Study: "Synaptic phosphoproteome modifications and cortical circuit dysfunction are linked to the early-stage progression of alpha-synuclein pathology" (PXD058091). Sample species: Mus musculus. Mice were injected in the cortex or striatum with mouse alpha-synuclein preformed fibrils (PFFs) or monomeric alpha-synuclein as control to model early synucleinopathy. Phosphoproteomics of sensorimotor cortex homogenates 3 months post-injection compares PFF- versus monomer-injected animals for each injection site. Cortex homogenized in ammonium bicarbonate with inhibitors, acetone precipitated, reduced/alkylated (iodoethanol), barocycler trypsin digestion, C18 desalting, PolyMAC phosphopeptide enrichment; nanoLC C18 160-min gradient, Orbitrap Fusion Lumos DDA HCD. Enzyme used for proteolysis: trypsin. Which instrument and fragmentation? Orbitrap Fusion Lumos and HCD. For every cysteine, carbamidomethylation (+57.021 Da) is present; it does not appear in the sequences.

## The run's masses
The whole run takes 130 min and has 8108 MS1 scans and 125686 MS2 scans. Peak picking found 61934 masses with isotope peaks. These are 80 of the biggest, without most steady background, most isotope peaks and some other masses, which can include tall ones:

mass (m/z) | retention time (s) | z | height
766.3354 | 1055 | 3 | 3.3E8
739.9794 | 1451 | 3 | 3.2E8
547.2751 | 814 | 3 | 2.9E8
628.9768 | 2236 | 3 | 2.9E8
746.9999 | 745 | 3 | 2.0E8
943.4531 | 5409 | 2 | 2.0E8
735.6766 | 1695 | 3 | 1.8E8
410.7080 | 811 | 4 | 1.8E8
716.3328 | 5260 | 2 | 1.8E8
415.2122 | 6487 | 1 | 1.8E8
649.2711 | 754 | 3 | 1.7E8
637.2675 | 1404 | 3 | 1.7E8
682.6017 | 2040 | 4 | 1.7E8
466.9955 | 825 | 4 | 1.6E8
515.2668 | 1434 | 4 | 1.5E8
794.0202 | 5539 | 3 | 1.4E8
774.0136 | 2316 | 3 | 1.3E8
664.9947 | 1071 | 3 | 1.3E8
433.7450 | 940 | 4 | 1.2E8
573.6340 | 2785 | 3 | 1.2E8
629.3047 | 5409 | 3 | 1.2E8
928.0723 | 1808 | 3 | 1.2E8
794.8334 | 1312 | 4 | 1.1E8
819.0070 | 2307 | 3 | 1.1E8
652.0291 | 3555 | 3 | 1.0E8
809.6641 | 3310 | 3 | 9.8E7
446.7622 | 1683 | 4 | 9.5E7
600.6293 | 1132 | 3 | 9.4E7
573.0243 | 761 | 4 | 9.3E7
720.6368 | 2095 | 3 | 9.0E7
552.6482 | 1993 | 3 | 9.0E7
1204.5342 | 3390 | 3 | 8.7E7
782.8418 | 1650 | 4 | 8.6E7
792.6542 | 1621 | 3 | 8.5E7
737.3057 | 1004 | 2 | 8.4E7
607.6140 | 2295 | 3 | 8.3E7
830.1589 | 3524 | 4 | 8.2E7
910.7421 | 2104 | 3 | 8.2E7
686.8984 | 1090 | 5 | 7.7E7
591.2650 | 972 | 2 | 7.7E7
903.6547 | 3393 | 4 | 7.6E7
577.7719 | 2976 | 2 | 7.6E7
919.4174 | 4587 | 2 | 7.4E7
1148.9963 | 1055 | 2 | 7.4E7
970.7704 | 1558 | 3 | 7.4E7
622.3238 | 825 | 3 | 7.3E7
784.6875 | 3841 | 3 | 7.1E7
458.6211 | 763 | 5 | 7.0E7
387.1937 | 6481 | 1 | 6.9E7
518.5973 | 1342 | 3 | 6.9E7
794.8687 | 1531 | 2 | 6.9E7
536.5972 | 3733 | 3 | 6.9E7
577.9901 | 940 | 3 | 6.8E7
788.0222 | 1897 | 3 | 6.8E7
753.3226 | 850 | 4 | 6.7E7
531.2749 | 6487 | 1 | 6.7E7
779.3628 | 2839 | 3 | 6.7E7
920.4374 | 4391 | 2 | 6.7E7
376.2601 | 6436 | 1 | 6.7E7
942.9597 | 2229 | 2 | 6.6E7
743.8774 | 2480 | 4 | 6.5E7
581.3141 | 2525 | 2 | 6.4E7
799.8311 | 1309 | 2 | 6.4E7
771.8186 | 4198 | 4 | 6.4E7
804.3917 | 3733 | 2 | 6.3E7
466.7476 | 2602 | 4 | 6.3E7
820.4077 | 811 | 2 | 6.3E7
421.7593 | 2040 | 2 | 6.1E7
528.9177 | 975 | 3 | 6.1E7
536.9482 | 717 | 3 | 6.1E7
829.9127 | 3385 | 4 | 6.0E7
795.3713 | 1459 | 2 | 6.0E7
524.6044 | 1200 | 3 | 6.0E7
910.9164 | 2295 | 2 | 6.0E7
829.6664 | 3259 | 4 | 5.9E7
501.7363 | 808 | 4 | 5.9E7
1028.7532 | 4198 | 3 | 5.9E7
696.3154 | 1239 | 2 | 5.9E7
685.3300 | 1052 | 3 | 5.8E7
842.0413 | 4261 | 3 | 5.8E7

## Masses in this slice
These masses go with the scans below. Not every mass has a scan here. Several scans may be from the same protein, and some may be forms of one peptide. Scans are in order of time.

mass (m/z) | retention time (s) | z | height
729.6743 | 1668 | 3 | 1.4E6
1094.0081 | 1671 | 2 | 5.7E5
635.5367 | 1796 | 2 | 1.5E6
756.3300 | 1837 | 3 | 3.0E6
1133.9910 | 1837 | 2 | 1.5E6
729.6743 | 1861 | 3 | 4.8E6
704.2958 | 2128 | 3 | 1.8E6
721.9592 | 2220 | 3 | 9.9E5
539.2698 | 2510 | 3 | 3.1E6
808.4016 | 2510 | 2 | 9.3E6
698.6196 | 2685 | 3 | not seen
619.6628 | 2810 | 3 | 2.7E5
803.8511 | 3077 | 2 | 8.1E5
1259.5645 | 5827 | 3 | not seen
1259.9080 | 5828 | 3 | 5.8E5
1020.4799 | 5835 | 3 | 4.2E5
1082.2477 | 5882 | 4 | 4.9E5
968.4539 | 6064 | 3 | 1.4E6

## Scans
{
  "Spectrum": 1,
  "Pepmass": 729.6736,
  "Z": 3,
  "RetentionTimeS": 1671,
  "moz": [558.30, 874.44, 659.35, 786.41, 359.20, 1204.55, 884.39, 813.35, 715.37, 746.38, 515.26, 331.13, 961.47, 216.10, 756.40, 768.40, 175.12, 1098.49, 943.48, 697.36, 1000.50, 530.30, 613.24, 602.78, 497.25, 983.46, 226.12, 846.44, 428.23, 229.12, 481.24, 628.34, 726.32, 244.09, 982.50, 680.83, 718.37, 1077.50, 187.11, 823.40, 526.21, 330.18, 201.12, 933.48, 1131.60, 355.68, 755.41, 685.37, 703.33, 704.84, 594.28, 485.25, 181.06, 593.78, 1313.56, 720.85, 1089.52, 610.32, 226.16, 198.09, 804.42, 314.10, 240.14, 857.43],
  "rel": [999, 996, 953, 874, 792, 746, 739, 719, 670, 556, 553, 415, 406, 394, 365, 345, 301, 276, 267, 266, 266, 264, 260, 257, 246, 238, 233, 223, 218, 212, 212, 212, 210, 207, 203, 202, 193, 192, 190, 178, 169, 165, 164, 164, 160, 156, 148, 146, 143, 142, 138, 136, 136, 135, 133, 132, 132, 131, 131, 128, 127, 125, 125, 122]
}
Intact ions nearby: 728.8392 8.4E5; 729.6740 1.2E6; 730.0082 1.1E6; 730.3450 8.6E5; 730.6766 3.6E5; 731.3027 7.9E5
Leading candidate: RQSSVTSQSQDVASLSS[+79.9663]PSR (confidence 95%)
Source protein: Calcium-transporting ATPase (Atp2b2, S4R1C4)
Annotated peaks: 175.12 y1; 187.11 SV internal; 198.09 QS-H2O internal; 201.12 VT internal; 216.10 QS internal; 244.09 QD internal; 330.18 b6++; 331.13 SQD internal; 359.20 y3; 428.23 y4-H3PO4; 481.24 b9++; 515.26 y5-H3PO4; 526.21 y4; 558.30 b5; 593.78 b11-H2O++; 594.28 b11-H2O++ M+1; 602.78 b11++; 613.24 y5; 628.34 y6-H3PO4; 659.35 b6; 715.37 y7-H3PO4; 726.32 y6; 746.38 b7; 786.41 y8-H3PO4; 813.35 y7; 846.44 a8; 857.43 b8-NH3; 874.44 b8; 884.39 y8; 933.48 a9; 943.48 b9-H2O; 961.47 b9; 983.46 y9; 1000.50 y10-H3PO4; 1089.52 b10; 1098.49 y10; 1204.55 b11; 1313.56 y12

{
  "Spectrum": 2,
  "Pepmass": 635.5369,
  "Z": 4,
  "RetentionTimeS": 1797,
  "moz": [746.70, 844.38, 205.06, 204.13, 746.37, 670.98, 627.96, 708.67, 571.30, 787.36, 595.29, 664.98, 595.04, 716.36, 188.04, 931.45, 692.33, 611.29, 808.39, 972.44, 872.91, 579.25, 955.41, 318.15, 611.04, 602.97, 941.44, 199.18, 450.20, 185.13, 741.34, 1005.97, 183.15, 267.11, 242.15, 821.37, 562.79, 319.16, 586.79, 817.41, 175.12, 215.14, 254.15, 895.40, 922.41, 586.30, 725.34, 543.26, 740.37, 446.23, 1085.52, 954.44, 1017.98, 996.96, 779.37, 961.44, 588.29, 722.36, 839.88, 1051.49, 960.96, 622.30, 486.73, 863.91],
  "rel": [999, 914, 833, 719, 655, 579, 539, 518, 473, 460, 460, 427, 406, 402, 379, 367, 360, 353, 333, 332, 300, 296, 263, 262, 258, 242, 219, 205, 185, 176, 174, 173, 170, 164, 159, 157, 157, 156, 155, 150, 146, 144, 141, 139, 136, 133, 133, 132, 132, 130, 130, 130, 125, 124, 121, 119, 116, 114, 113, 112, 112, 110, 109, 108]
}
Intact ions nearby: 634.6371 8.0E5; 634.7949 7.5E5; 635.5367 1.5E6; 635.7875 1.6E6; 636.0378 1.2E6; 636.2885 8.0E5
Leading candidate: GM[+15.9949]IIEHEGDRPAS[+79.9663]KTEIEMDGK (confidence 95%)
Source protein: Sodium/calcium exchanger 1 (Q9ET74)
Annotated peaks: 204.13 y2; 205.06 b2; 254.15 b3-CH4SO; 318.15 b3; 319.16 y3; 450.20 y4; 579.25 y5; 611.04 parent-H3PO4++++; 611.29 parent-H3PO4++++ M+1; 692.33 y6; 722.36 y13-H3PO4++; 741.34 y19+++; 808.39 y15-H3PO4++; 821.37 y7; 872.91 y16-H3PO4++; 922.41 y8; 941.44 y17-H3PO4++; 972.44 b17-NH3++; 1005.97 y18-H3PO4++

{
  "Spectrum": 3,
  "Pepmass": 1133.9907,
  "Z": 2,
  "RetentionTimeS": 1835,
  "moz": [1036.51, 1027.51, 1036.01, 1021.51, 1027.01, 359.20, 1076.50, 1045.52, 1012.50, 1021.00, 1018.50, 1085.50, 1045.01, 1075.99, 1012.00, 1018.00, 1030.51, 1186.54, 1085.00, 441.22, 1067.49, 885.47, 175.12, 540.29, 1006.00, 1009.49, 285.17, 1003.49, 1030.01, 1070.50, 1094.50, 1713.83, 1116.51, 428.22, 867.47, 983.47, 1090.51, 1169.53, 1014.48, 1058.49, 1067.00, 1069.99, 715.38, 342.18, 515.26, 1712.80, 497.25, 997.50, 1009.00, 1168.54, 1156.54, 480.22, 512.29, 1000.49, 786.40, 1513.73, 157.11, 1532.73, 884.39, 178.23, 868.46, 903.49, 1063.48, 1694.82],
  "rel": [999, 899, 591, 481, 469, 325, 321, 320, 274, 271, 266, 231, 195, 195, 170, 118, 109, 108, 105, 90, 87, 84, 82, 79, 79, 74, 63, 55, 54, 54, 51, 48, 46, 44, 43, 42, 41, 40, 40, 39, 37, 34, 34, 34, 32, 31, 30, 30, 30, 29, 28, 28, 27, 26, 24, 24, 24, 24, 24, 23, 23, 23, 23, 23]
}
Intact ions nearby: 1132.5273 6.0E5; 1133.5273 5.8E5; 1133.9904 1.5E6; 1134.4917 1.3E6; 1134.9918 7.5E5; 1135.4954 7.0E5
Leading candidate: RQSS[+79.9663]VTSQSQDVASLSS[+79.9663]PSR (confidence 45%); or RQS[+79.9663]SVTSQSQDVASLSS[+79.9663]PSR (confidence 30%)
Localization is not certain.
Source protein: Calcium-transporting ATPase (Atp2b2, S4R1C4), if the peptide is right
Annotated peaks (top candidate): 157.11 y1-H2O; 175.12 y1; 285.17 b2; 342.18 y3-NH3; 359.20 y3; 428.22 y4-H3PO4; 441.22 b4-H3PO4; 515.26 y5-H3PO4; 540.29 b5-H3PO4; 715.38 y7-H3PO4; 884.39 y8; 885.47 y9-H3PO4; 983.47 y9; 1085.00 parent-H3PO4++; 1085.50 parent-H3PO4++ M+1; 1186.54 b11-H3PO4

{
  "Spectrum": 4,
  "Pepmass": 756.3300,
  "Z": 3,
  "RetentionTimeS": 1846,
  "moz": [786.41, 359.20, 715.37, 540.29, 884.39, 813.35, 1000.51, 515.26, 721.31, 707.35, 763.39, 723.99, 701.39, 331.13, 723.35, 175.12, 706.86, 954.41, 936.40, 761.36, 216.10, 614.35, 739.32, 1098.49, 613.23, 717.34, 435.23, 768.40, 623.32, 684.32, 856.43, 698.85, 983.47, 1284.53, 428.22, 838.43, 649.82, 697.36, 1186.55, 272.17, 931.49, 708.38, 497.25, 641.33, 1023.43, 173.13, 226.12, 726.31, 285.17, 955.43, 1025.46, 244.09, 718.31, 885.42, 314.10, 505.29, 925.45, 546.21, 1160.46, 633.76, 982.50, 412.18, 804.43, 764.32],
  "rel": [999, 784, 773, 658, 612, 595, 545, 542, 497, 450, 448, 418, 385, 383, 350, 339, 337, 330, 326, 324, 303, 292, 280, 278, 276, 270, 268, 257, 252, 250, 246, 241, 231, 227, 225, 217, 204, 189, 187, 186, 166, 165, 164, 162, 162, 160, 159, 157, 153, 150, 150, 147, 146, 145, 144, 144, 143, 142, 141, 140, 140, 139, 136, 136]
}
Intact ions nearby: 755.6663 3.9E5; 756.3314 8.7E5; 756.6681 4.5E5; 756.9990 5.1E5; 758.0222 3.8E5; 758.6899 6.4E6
Against scan 1, this peptide measures about 79.97 Da heavier. The peaks in common include that scan's y1, y3, y5, y6, y7, y8, y9 and y10. Moved by the same mass: scan 1's b6 to 739.32, b8 to 954.41, b11 to 1284.53.
Leading candidate: RQSS[+79.9663]VTSQSQDVASLSS[+79.9663]PSR (confidence 55%); or RQS[+79.9663]SVTSQSQDVASLSS[+79.9663]PSR (confidence 40%)
Localization is not certain.
Source protein: Calcium-transporting ATPase (Atp2b2, S4R1C4)
Annotated peaks (top candidate): 175.12 y1; 216.10 QS internal; 244.09 QD internal; 285.17 b2; 331.13 SQD internal; 359.20 y3; 428.22 y4-H3PO4; 515.26 y5-H3PO4; 540.29 b5-H3PO4; 613.23 y5; 633.76 b11-H2O++; 641.33 b6-H3PO4; 715.37 y7-H3PO4; 726.31 y6; 739.32 b6; 786.41 y8-H3PO4; 813.35 y7; 856.43 b8-H3PO4; 884.39 y8; 936.40 b8-H2O; 954.41 b8; 983.47 y9; 1000.51 y10-H3PO4; 1023.43 b9-H2O; 1098.49 y10; 1186.55 b11-H3PO4; 1284.53 b11

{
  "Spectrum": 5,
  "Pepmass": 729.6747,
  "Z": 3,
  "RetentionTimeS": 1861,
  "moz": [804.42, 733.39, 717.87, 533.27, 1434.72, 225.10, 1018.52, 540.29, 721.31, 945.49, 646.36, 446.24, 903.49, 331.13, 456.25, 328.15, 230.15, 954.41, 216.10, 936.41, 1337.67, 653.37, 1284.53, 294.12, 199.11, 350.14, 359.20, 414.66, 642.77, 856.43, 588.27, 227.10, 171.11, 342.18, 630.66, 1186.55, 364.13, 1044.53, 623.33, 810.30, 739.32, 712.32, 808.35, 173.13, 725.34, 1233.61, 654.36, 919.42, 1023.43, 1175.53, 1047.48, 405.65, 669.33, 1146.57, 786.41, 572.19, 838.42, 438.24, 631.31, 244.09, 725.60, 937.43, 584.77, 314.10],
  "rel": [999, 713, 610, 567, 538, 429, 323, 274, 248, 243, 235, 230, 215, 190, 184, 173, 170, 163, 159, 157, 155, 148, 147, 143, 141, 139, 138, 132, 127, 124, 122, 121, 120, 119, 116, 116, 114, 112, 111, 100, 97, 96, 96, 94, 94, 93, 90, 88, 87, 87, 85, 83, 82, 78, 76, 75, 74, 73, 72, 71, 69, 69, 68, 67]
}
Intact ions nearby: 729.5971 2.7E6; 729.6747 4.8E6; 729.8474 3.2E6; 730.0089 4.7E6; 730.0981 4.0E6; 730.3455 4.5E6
Leading candidate: RQSS[+79.9663]VTSQSQDVASLSSPSR (confidence 55%); or RQS[+79.9663]SVTSQSQDVASLSSPSR (confidence 45%)
Localization is not certain.
Source protein: Calcium-transporting ATPase (Atp2b2, S4R1C4)
Annotated peaks (top candidate): 171.11 VA internal; 216.10 QS internal; 244.09 QD internal; 331.13 SQD internal; 342.18 y3-NH3; 359.20 y3; 446.24 y4; 533.27 y5; 540.29 b5-H3PO4; 642.77 b11++; 646.36 y6; 721.31 b6-H2O; 733.39 y7; 739.32 b6; 786.41 y8-H2O; 804.42 y8; 808.35 b7-H2O; 856.43 b8-H3PO4; 903.49 y9; 954.41 b8; 1018.52 y10; 1023.43 b9-H2O; 1146.57 y11; 1186.55 b11-H3PO4; 1233.61 y12; 1284.53 b11

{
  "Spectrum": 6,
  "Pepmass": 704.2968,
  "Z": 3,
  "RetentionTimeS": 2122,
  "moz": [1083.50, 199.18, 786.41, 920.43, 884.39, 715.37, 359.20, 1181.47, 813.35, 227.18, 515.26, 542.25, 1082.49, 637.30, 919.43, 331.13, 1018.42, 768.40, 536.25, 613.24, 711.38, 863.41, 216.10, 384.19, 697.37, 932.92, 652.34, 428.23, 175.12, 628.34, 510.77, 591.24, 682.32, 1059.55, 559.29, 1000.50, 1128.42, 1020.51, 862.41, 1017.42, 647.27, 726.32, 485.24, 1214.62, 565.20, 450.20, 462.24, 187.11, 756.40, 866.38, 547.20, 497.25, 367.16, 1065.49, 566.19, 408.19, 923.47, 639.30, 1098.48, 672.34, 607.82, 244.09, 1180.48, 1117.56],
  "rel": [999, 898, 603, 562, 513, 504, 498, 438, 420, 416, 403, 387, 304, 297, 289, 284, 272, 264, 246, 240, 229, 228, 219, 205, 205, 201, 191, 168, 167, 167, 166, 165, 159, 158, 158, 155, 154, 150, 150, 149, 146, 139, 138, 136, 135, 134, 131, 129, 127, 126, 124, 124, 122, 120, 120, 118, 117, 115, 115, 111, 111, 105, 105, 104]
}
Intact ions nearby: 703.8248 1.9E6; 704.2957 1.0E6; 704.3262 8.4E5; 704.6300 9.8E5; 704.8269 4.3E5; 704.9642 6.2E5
Relative to scan 1, this peptide measures about 76.13 Da lighter. Shared peaks include that scan's y1, y3, y5, y6, y7, y8 and y10. Shifted by that mass: scan 1's b11 to 1128.42 (b10 here).
Leading candidate: QSS[+79.9663]VTSQSQDVASLSS[+79.9663]PSR (confidence 75%); or QS[+79.9663]SVTSQSQDVASLSS[+79.9663]PSR (confidence 15%); or QSSVT[+79.9663]SQSQDVASLSS[+79.9663]PSR (confidence 5%)
Localization is not certain.
Source protein: Calcium-transporting ATPase (Atp2b2, S4R1C4)
Annotated peaks (top candidate): 175.12 y1; 216.10 b2; 331.13 SQD internal; 359.20 y3; 384.19 b4-H3PO4; 428.23 y4-H3PO4; 485.24 b5-H3PO4; 515.26 y5-H3PO4; 565.20 b5-H2O; 566.19 b5-NH3; 613.24 y5; 628.34 y6-H3PO4; 672.34 y13-H3PO4++; 715.37 y7-H3PO4; 726.32 y6; 786.41 y8-H3PO4; 813.35 y7; 866.38 y8-H2O; 884.39 y8; 1000.50 y10-H3PO4; 1098.48 y10; 1128.42 b10

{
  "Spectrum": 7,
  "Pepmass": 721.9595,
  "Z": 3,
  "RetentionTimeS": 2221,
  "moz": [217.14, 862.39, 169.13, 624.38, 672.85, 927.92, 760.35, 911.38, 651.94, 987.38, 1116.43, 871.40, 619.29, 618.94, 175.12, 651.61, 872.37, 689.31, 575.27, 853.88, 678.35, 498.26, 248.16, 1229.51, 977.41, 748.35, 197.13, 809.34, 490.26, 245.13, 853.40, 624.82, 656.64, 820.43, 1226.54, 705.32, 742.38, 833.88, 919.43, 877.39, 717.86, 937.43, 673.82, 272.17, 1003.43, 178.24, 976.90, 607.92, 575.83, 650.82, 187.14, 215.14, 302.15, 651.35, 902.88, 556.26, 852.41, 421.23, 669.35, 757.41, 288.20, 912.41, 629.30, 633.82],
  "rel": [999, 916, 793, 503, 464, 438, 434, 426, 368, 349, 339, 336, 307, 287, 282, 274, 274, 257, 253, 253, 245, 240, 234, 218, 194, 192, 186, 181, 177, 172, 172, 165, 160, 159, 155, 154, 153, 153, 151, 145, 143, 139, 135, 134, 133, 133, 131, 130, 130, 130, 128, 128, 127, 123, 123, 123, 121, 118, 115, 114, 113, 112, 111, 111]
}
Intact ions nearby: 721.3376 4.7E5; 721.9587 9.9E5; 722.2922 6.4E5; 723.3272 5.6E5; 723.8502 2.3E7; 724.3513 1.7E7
Leading candidate: IMGFHRPGS[+79.9663]GS[+79.9663]EEENQTK (confidence 99%)
Source protein: Guided entry of tail-anchored proteins factor CAMLG (Camlg, P49070)
Annotated peaks: 217.14 a2; 245.13 b2; 248.16 y2; 302.15 b3; 490.26 y4; 498.26 GFHR internal; 742.38 b6; 748.35 y6; 809.34 y14-H3PO4++; 877.39 y7; 911.38 y16-H3PO4++; 976.90 y17-H3PO4++; 977.41 y17-H3PO4++ M+1; 1003.43 y9-H3PO4

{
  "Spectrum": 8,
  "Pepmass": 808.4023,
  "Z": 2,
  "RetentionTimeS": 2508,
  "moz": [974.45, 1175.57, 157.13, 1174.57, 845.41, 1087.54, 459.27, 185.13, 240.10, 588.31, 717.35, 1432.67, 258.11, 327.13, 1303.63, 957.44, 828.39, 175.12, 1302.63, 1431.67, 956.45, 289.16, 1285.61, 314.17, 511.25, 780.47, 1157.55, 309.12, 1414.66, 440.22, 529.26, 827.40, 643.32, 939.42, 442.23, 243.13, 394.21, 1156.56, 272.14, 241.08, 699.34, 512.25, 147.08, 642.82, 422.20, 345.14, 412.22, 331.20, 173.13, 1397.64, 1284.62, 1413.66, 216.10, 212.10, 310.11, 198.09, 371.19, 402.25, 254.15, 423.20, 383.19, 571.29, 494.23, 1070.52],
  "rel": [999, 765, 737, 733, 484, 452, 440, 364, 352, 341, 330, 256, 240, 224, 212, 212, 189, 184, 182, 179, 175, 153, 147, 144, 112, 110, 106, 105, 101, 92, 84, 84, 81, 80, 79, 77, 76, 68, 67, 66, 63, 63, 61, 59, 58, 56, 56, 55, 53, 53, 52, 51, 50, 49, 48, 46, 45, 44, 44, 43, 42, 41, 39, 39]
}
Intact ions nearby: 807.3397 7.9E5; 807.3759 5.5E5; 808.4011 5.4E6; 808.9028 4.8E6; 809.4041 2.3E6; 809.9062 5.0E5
Leading candidate: AIEQSIEQEEGLNR (confidence 99%)
Source protein: Syntaxin-1B (Stx1b, P61264)
Annotated peaks: 157.13 a2; 175.12 y1; 185.13 b2; 198.09 QS-H2O internal; 216.10 QS internal; 240.10 EQ-H2O internal; 243.13 IE internal; 258.11 EQ internal; 272.14 y2-NH3; 289.16 y2; 314.17 b3; 327.13 EQS-H2O internal; 345.14 EQS internal; 371.19 IEQ internal; 402.25 y3; 442.23 b4; 459.27 y4; 511.25 b5-H2O; 529.26 b5; 571.29 y5-NH3; 588.31 y5; 642.82 y11-H2O++; 643.32 y11-H2O++ M+1; 699.34 y6-H2O; 717.35 y6; 827.40 y7-H2O; 828.39 y7-NH3; 845.41 y7; 956.45 y8-H2O; 957.44 y8-H2O M+1; 974.45 y8; 1070.52 y9-NH3; 1087.54 y9; 1156.56 y10-H2O; 1174.57 y10; 1175.57 y10 M+1; 1284.62 y11-H2O; 1285.61 y11-NH3; 1302.63 y11; 1303.63 y11 M+1; 1413.66 y12-H2O; 1431.67 y12; 1432.67 y12 M+1

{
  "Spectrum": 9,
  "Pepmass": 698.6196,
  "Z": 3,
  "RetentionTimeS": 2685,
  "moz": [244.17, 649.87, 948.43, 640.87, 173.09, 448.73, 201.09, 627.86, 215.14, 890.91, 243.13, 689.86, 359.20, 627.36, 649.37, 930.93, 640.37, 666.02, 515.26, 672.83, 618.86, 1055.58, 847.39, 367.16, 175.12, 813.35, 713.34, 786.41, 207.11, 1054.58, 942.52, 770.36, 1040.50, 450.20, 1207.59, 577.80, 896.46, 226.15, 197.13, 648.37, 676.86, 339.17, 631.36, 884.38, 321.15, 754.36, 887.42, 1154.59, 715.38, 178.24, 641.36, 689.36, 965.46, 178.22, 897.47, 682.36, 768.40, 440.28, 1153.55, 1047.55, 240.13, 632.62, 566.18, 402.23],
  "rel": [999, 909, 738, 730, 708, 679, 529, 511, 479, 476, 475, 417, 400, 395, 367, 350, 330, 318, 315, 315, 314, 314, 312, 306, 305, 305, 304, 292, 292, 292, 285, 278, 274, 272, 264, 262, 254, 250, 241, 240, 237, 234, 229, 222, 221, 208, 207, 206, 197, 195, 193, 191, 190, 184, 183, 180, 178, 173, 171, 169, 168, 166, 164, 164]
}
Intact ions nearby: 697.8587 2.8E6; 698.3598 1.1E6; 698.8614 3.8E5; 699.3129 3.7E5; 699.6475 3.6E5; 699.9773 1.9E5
Leading candidate: [-17.0265]-QS[+79.9663]SVTSQSQDVASLSS[+79.9663]PSR (confidence 25%); or [-17.0265]-QSS[+79.9663]VTSQSQDVASLSS[+79.9663]PSR (confidence 15%); or [-17.0265]-QS[+79.9663]SVTSQSQDVASLS[+79.9663]SPSR (confidence 10%); or [-17.0265]-QSS[+79.9663]VTSQSQDVASLS[+79.9663]SPSR (confidence 10%)
Localization is not certain.
Source protein: Calcium-transporting ATPase (Atp2b2, S4R1C4), if the peptide is right
Annotated peaks (top candidate): 175.12 y1; 359.20 y3; 367.16 b4-H3PO4; 515.26 y5-H3PO4; 566.18 b5; 786.41 y8-H3PO4; 813.35 y7
Likely co-fragmented peptide: AEDSGEYHCVYHFVSAPK/3 at m/z 699.31, with 201.09 b2; 244.17 y2; 402.23 y4; 648.37 y6; 1047.55 y9; 1207.59 y10

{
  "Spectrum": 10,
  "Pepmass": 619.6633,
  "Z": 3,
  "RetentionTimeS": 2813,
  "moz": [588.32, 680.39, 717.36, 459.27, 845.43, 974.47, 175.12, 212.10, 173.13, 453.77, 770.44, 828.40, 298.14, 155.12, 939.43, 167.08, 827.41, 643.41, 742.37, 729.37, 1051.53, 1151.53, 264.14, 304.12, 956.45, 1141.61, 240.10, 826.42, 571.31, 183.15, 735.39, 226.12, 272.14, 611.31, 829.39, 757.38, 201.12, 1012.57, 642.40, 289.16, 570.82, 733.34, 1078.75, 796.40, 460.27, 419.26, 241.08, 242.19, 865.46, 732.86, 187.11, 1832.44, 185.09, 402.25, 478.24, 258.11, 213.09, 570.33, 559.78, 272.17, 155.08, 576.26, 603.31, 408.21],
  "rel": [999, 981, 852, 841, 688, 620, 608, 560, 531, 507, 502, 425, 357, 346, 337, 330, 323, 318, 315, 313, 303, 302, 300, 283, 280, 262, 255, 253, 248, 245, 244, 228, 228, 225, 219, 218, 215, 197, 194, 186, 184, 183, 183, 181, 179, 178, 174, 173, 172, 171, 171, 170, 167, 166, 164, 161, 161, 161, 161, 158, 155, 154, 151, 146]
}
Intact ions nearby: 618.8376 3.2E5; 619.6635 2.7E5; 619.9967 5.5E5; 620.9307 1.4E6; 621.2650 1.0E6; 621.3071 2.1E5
Compared with scan 8, the neutral mass is about 241.18 Da heavier. Recurring here: scan 8's y1, y2, y3, y4, y5, y6, y7 and y8. Shifted by that mass: that scan's b5 to 770.44 (b7 here).
Leading candidate: LKAIEQSIEQEEGLNR (confidence 99%)
Source protein: Syntaxin-1B (Stx1b, P61264)
Annotated peaks: 175.12 y1; 242.19 b2; 272.14 y2-NH3; 289.16 y2; 402.25 y3; 459.27 y4; 570.82 b10++; 571.31 b10++ M+1; 588.32 y5; 717.36 y6; 770.44 b7; 827.41 y7-H2O; 828.40 y7-NH3; 845.43 y7; 956.45 y8-H2O; 974.47 y8; 1012.57 b9

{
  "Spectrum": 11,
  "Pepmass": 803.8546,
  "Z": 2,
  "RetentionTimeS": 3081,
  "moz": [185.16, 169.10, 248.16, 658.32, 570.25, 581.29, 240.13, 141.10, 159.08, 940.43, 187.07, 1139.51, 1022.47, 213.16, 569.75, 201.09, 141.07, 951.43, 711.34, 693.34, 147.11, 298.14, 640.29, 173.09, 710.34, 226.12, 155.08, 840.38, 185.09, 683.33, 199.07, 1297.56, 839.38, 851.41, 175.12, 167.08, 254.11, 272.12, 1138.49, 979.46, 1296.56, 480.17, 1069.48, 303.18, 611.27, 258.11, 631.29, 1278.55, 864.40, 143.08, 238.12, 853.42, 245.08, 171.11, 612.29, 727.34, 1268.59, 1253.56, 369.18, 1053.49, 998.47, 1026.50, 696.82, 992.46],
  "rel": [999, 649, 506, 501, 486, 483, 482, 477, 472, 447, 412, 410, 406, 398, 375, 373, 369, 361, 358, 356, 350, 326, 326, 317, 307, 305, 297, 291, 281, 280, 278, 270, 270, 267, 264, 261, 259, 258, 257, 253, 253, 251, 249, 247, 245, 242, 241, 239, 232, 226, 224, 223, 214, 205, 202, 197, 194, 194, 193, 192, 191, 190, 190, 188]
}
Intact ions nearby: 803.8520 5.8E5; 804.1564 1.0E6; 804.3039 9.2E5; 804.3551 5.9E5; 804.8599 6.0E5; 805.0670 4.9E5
Leading candidate: VLGTS[+79.9663]ETEEGFETK (confidence 85%)
Source protein: Rab11 family-interacting protein 5 (Rab11fip5, Q6ZQ33)
Annotated peaks: 147.11 y1; 185.16 a2; 213.16 b2; 248.16 y2; 569.75 y10-H3PO4++; 570.25 y10-H3PO4++ M+1; 581.29 y5; 710.34 y6; 839.38 y7; 840.38 y7 M+1; 940.43 y8; 1069.48 y9; 1138.49 y10-H3PO4; 1296.56 y12-H3PO4; 1297.56 y12-H3PO4 M+1

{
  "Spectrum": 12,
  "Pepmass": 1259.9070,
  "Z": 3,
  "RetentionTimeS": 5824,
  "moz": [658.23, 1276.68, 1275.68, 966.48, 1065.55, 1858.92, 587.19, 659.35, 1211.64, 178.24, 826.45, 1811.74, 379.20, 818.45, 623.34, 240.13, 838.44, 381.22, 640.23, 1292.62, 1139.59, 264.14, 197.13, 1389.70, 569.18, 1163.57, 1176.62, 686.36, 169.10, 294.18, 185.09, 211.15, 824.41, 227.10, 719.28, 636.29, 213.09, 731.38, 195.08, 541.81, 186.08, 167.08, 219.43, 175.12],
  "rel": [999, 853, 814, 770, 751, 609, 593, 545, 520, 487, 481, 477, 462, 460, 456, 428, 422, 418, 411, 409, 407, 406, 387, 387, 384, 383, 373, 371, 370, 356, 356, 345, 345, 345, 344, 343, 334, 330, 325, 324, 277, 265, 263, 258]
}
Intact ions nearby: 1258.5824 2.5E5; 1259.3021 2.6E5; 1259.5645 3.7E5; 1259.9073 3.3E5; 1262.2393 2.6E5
Leading candidate: SDS[+79.9663]DEAAPAAPS[+79.9663]PPPSPLAPSPSTNPLVDVELESFK selected as M+1 (confidence 20%); or S[+79.9663]DSDEAAPAAPS[+79.9663]PPPSPLAPSPSTNPLVDVELESFK selected as M+1 (confidence 20%); or SDSDEAAPAAPS[+79.9663]PPPS[+79.9663]PLAPSPSTNPLVDVELESFK selected as M+1 (confidence 20%); or SDS[+79.9663]DEAAPAAPSPPPS[+79.9663]PLAPSPSTNPLVDVELESFK selected as M+1 (confidence 10%)
Localization is not certain.
Source protein: Mitogen-activated protein kinase kinase kinase 10 (Map3k10, Q66L42), if the peptide is right
Annotated peaks (top candidate): 240.13 AAP internal; 294.18 y2; 379.20 PPPS internal; 381.22 y3; 587.19 b6-H3PO4; 623.34 y5; 658.23 b7-H3PO4; 686.36 y12-H2O++; 966.48 y8; 1065.55 y9; 1275.68 y11; 1276.68 y11 M+1; 1389.70 y12; 1858.92 y17

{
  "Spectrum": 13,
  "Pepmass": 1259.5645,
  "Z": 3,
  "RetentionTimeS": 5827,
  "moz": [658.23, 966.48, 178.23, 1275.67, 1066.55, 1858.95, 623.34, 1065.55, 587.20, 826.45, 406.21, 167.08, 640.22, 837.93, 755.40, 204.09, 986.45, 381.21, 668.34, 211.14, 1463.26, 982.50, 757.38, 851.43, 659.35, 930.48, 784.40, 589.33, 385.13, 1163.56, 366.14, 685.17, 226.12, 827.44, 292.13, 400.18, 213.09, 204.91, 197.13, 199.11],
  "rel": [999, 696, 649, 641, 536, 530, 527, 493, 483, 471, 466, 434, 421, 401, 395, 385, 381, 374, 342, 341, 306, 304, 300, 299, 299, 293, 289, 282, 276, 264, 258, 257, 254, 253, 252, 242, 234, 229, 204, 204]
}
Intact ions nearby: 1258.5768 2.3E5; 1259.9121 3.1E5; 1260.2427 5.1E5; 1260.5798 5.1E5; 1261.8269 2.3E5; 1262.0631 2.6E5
Leading candidate: S[+79.9663]DSDEAAPAAPS[+79.9663]PPPSPLAPSPSTNPLVDVELESFK (confidence 35%); or SDS[+79.9663]DEAAPAAPS[+79.9663]PPPSPLAPSPSTNPLVDVELESFK (confidence 25%); or S[+79.9663]DSDEAAPAAPSPPPS[+79.9663]PLAPSPSTNPLVDVELESFK (confidence 15%); or SDS[+79.9663]DEAAPAAPSPPPS[+79.9663]PLAPSPSTNPLVDVELESFK (confidence 15%)
Localization is not certain.
Source protein: Mitogen-activated protein kinase kinase kinase 10 (Map3k10, Q66L42)
Annotated peaks (top candidate): 381.21 y3; 400.18 PSTN internal; 587.20 b6-H3PO4; 589.33 PPPSPL internal; 623.34 y5; 658.23 b7-H3PO4; 685.17 b6; 837.93 y15++; 966.48 y8; 1065.55 y9; 1066.55 y9 M+1; 1275.67 y11; 1858.95 y17

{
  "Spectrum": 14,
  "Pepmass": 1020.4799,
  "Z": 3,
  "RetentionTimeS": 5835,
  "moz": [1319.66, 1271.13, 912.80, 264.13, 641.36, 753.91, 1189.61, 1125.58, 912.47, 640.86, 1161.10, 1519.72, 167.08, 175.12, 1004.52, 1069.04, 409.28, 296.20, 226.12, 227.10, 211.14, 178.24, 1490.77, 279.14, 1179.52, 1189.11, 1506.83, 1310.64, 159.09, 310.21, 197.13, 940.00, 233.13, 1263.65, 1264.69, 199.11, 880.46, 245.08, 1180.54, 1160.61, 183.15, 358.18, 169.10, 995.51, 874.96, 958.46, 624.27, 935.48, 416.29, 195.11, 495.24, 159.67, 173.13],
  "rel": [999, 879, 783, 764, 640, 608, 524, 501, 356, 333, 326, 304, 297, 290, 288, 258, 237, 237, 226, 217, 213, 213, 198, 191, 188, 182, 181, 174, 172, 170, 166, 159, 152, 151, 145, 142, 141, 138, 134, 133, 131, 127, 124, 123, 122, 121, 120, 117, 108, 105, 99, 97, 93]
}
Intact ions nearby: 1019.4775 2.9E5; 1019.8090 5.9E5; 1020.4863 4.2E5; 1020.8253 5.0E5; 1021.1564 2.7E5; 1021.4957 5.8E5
Leading candidate: ASS[+79.9663]PPYGALEEELEPEPSAFSFLSLRR (confidence 40%); or AS[+79.9663]SPPYGALEEELEPEPSAFSFLSLRR (confidence 15%)
Localization is not certain.
Source protein: Spermatogenesis-associated protein 2-like protein (Spata2l, Q8BNN1), if the peptide is right
Annotated peaks (top candidate): 175.12 y1; 640.86 y11++; 753.91 y13++; 874.96 y15++; 995.51 y17-NH3++; 1189.11 y21++; 1310.64 y23-NH3++; 1506.83 y13

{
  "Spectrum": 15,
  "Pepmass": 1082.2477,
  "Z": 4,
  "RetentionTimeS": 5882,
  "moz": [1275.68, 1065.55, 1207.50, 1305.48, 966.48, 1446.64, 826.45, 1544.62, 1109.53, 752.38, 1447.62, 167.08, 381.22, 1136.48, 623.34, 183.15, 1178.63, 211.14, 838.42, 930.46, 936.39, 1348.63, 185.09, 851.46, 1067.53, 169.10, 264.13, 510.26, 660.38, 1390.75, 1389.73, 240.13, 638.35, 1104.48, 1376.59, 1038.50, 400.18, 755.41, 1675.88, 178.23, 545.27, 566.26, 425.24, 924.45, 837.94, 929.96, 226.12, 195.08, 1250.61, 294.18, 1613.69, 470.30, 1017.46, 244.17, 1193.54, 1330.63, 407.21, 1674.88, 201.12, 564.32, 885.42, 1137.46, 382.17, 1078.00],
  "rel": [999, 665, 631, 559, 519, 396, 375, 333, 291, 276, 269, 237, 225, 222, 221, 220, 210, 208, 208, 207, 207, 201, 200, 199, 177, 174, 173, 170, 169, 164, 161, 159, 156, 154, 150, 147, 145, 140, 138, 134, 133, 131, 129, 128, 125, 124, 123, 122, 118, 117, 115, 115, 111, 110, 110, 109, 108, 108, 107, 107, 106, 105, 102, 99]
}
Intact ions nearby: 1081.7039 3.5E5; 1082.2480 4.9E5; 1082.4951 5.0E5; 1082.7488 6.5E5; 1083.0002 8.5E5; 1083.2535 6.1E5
Leading candidate: SLLRS[+79.9663]DS[+79.9663]DEAAPAAPS[+79.9663]PPPSPLAPSPSTNPLVDVELESFK (confidence 30%); or SLLRS[+79.9663]DS[+79.9663]DEAAPAAPSPPPS[+79.9663]PLAPSPSTNPLVDVELESFK (confidence 30%); or SLLRS[+79.9663]DS[+79.9663]DEAAPAAPSPPPSPLAPS[+79.9663]PSTNPLVDVELESFK (confidence 20%)
Localization is not certain.
Source protein: Mitogen-activated protein kinase kinase kinase 10 (Map3k10, Q66L42)
Annotated peaks (top candidate): 167.08 PS-H2O internal; 169.10 AP internal; 183.15 PL-CO internal; 185.09 PS internal; 201.12 b2; 211.14 PL internal; 240.13 AAP internal; 294.18 y2; 381.22 y3; 400.18 PSTN internal; 425.24 PLVD internal; 470.30 b4; 510.26 y4; 623.34 y5; 638.35 y11++; 752.38 y6; 837.94 y15++; 851.46 y7; 936.39 b8-H3PO4; 966.48 y8; 1065.55 y9; 1078.00 parent-NH3++++; 1136.48 b10-H3PO4; 1178.63 y10; 1207.50 b11-H3PO4; 1275.68 y11; 1305.48 b11; 1389.73 y12; 1446.64 b14-H3PO4; 1544.62 b14; 1674.88 y15; 1675.88 y15 M+1

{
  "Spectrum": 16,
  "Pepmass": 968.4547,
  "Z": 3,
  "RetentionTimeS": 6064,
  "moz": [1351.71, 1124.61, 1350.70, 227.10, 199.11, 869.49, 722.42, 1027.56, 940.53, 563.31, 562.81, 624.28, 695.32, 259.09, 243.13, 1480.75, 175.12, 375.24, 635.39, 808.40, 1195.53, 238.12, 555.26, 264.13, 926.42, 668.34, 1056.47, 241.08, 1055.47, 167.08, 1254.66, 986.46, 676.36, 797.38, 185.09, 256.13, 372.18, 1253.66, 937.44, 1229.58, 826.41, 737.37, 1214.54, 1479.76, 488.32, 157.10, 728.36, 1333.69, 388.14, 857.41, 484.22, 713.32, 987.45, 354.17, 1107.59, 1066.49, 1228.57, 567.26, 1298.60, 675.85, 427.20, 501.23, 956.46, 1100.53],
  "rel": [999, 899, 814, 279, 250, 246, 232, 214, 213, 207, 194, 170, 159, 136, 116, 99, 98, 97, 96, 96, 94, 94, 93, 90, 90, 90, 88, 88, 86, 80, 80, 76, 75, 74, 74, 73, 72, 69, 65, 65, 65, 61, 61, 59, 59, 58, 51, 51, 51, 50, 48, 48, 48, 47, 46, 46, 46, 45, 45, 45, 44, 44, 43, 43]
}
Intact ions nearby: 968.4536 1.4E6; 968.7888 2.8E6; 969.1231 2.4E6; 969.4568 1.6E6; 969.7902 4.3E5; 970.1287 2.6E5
Leading candidate: ASS[+79.9663]PPYGALEEELEPEPSAFSFLSLR (confidence 75%); or AS[+79.9663]SPPYGALEEELEPEPSAFSFLSLR (confidence 25%)
Localization is not certain.
Source protein: Spermatogenesis-associated protein 2-like protein (Spata2l, Q8BNN1)
Annotated peaks (top candidate): 157.10 PS-CO internal; 167.08 PS-H2O internal; 175.12 y1; 185.09 PS internal; 199.11 EP-CO internal; 227.10 EP internal; 238.12 PSA-H2O internal; 241.08 EE-H2O internal; 243.13 LE internal; 256.13 PSA internal; 259.09 EE internal; 354.17 LEE-H2O internal; 372.18 LEE internal; 375.24 y3; 388.14 EEE internal; 488.32 y4; 562.81 y10++; 563.31 y10++ M+1; 635.39 y5; 675.85 y12++; 713.32 b8-H3PO4; 722.42 y6; 826.41 b9-H3PO4; 869.49 y7; 940.53 y8; 1027.56 y9; 1107.59 y10-NH3; 1124.61 y10; 1253.66 y11; 1254.66 y11 M+1; 1333.69 y12-NH3; 1350.70 y12; 1351.71 y12 M+1; 1479.76 y13

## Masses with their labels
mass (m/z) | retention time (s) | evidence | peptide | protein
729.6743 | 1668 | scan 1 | RQSSVTSQSQDVASLSS[+79.9663]PSR | Atp2b2
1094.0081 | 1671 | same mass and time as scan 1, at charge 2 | RQSSVTSQSQDVASLSS[+79.9663]PSR | Atp2b2
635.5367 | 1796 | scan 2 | GM[+15.9949]IIEHEGDRPAS[+79.9663]KTEIEMDGK | Sodium/calcium exchanger 1 (Q9ET74)
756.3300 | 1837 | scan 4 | RQSS[+79.9663]VTSQSQDVASLSS[+79.9663]PSR (site uncertain) | Atp2b2
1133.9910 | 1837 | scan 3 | RQSS[+79.9663]VTSQSQDVASLSS[+79.9663]PSR (only a guess) | Atp2b2, if the peptide is right
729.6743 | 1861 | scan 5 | RQSS[+79.9663]VTSQSQDVASLSSPSR (site uncertain) | Atp2b2
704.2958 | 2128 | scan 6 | QSS[+79.9663]VTSQSQDVASLSS[+79.9663]PSR (site uncertain) | Atp2b2
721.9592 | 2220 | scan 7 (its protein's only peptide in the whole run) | IMGFHRPGS[+79.9663]GS[+79.9663]EEENQTK | Camlg (rests on one peptide)
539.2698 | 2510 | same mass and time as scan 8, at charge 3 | AIEQSIEQEEGLNR | Stx1b
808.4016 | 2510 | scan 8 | AIEQSIEQEEGLNR | Stx1b
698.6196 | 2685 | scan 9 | [-17.0265]-QS[+79.9663]SVTSQSQDVASLSS[+79.9663]PSR (only a guess) | Atp2b2, if the peptide is right
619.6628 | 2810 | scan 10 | LKAIEQSIEQEEGLNR | Stx1b
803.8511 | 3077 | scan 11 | VLGTS[+79.9663]ETEEGFETK | Rab11fip5
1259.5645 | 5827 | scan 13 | S[+79.9663]DSDEAAPAAPS[+79.9663]PPPSPLAPSPSTNPLVDVELESFK (site uncertain) | Map3k10
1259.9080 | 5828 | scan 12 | SDS[+79.9663]DEAAPAAPS[+79.9663]PPPSPLAPSPSTNPLVDVELESFK selected as M+1 (only a guess) | Map3k10, if the peptide is right
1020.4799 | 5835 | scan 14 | ASS[+79.9663]PPYGALEEELEPEPSAFSFLSLRR (only a guess) | Spata2l, if the peptide is right
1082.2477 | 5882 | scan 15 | SLLRS[+79.9663]DS[+79.9663]DEAAPAAPS[+79.9663]PPPSPLAPSPSTNPLVDVELESFK (site uncertain) | Map3k10
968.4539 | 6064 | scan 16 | ASS[+79.9663]PPYGALEEELEPEPSAFSFLSLR (site uncertain) | Spata2l

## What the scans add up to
- Scans 1, 4, 5 and 6: 2 peptides of Calcium-transporting ATPase (Atp2b2, S4R1C4). These scans cover residues 1114-1133 of its 1154 residues. Scans 3 and 9 may belong here too.
- Scans 8 and 10: 2 peptides of Syntaxin-1B (Stx1b, P61264). These scans cover residues 92-107 of its 288 residues.
- Scans 13 and 15: 2 peptides of Mitogen-activated protein kinase kinase kinase 10 (Map3k10, Q66L42). These scans cover residues 752-791 of its 940 residues. Scan 12 may belong here too.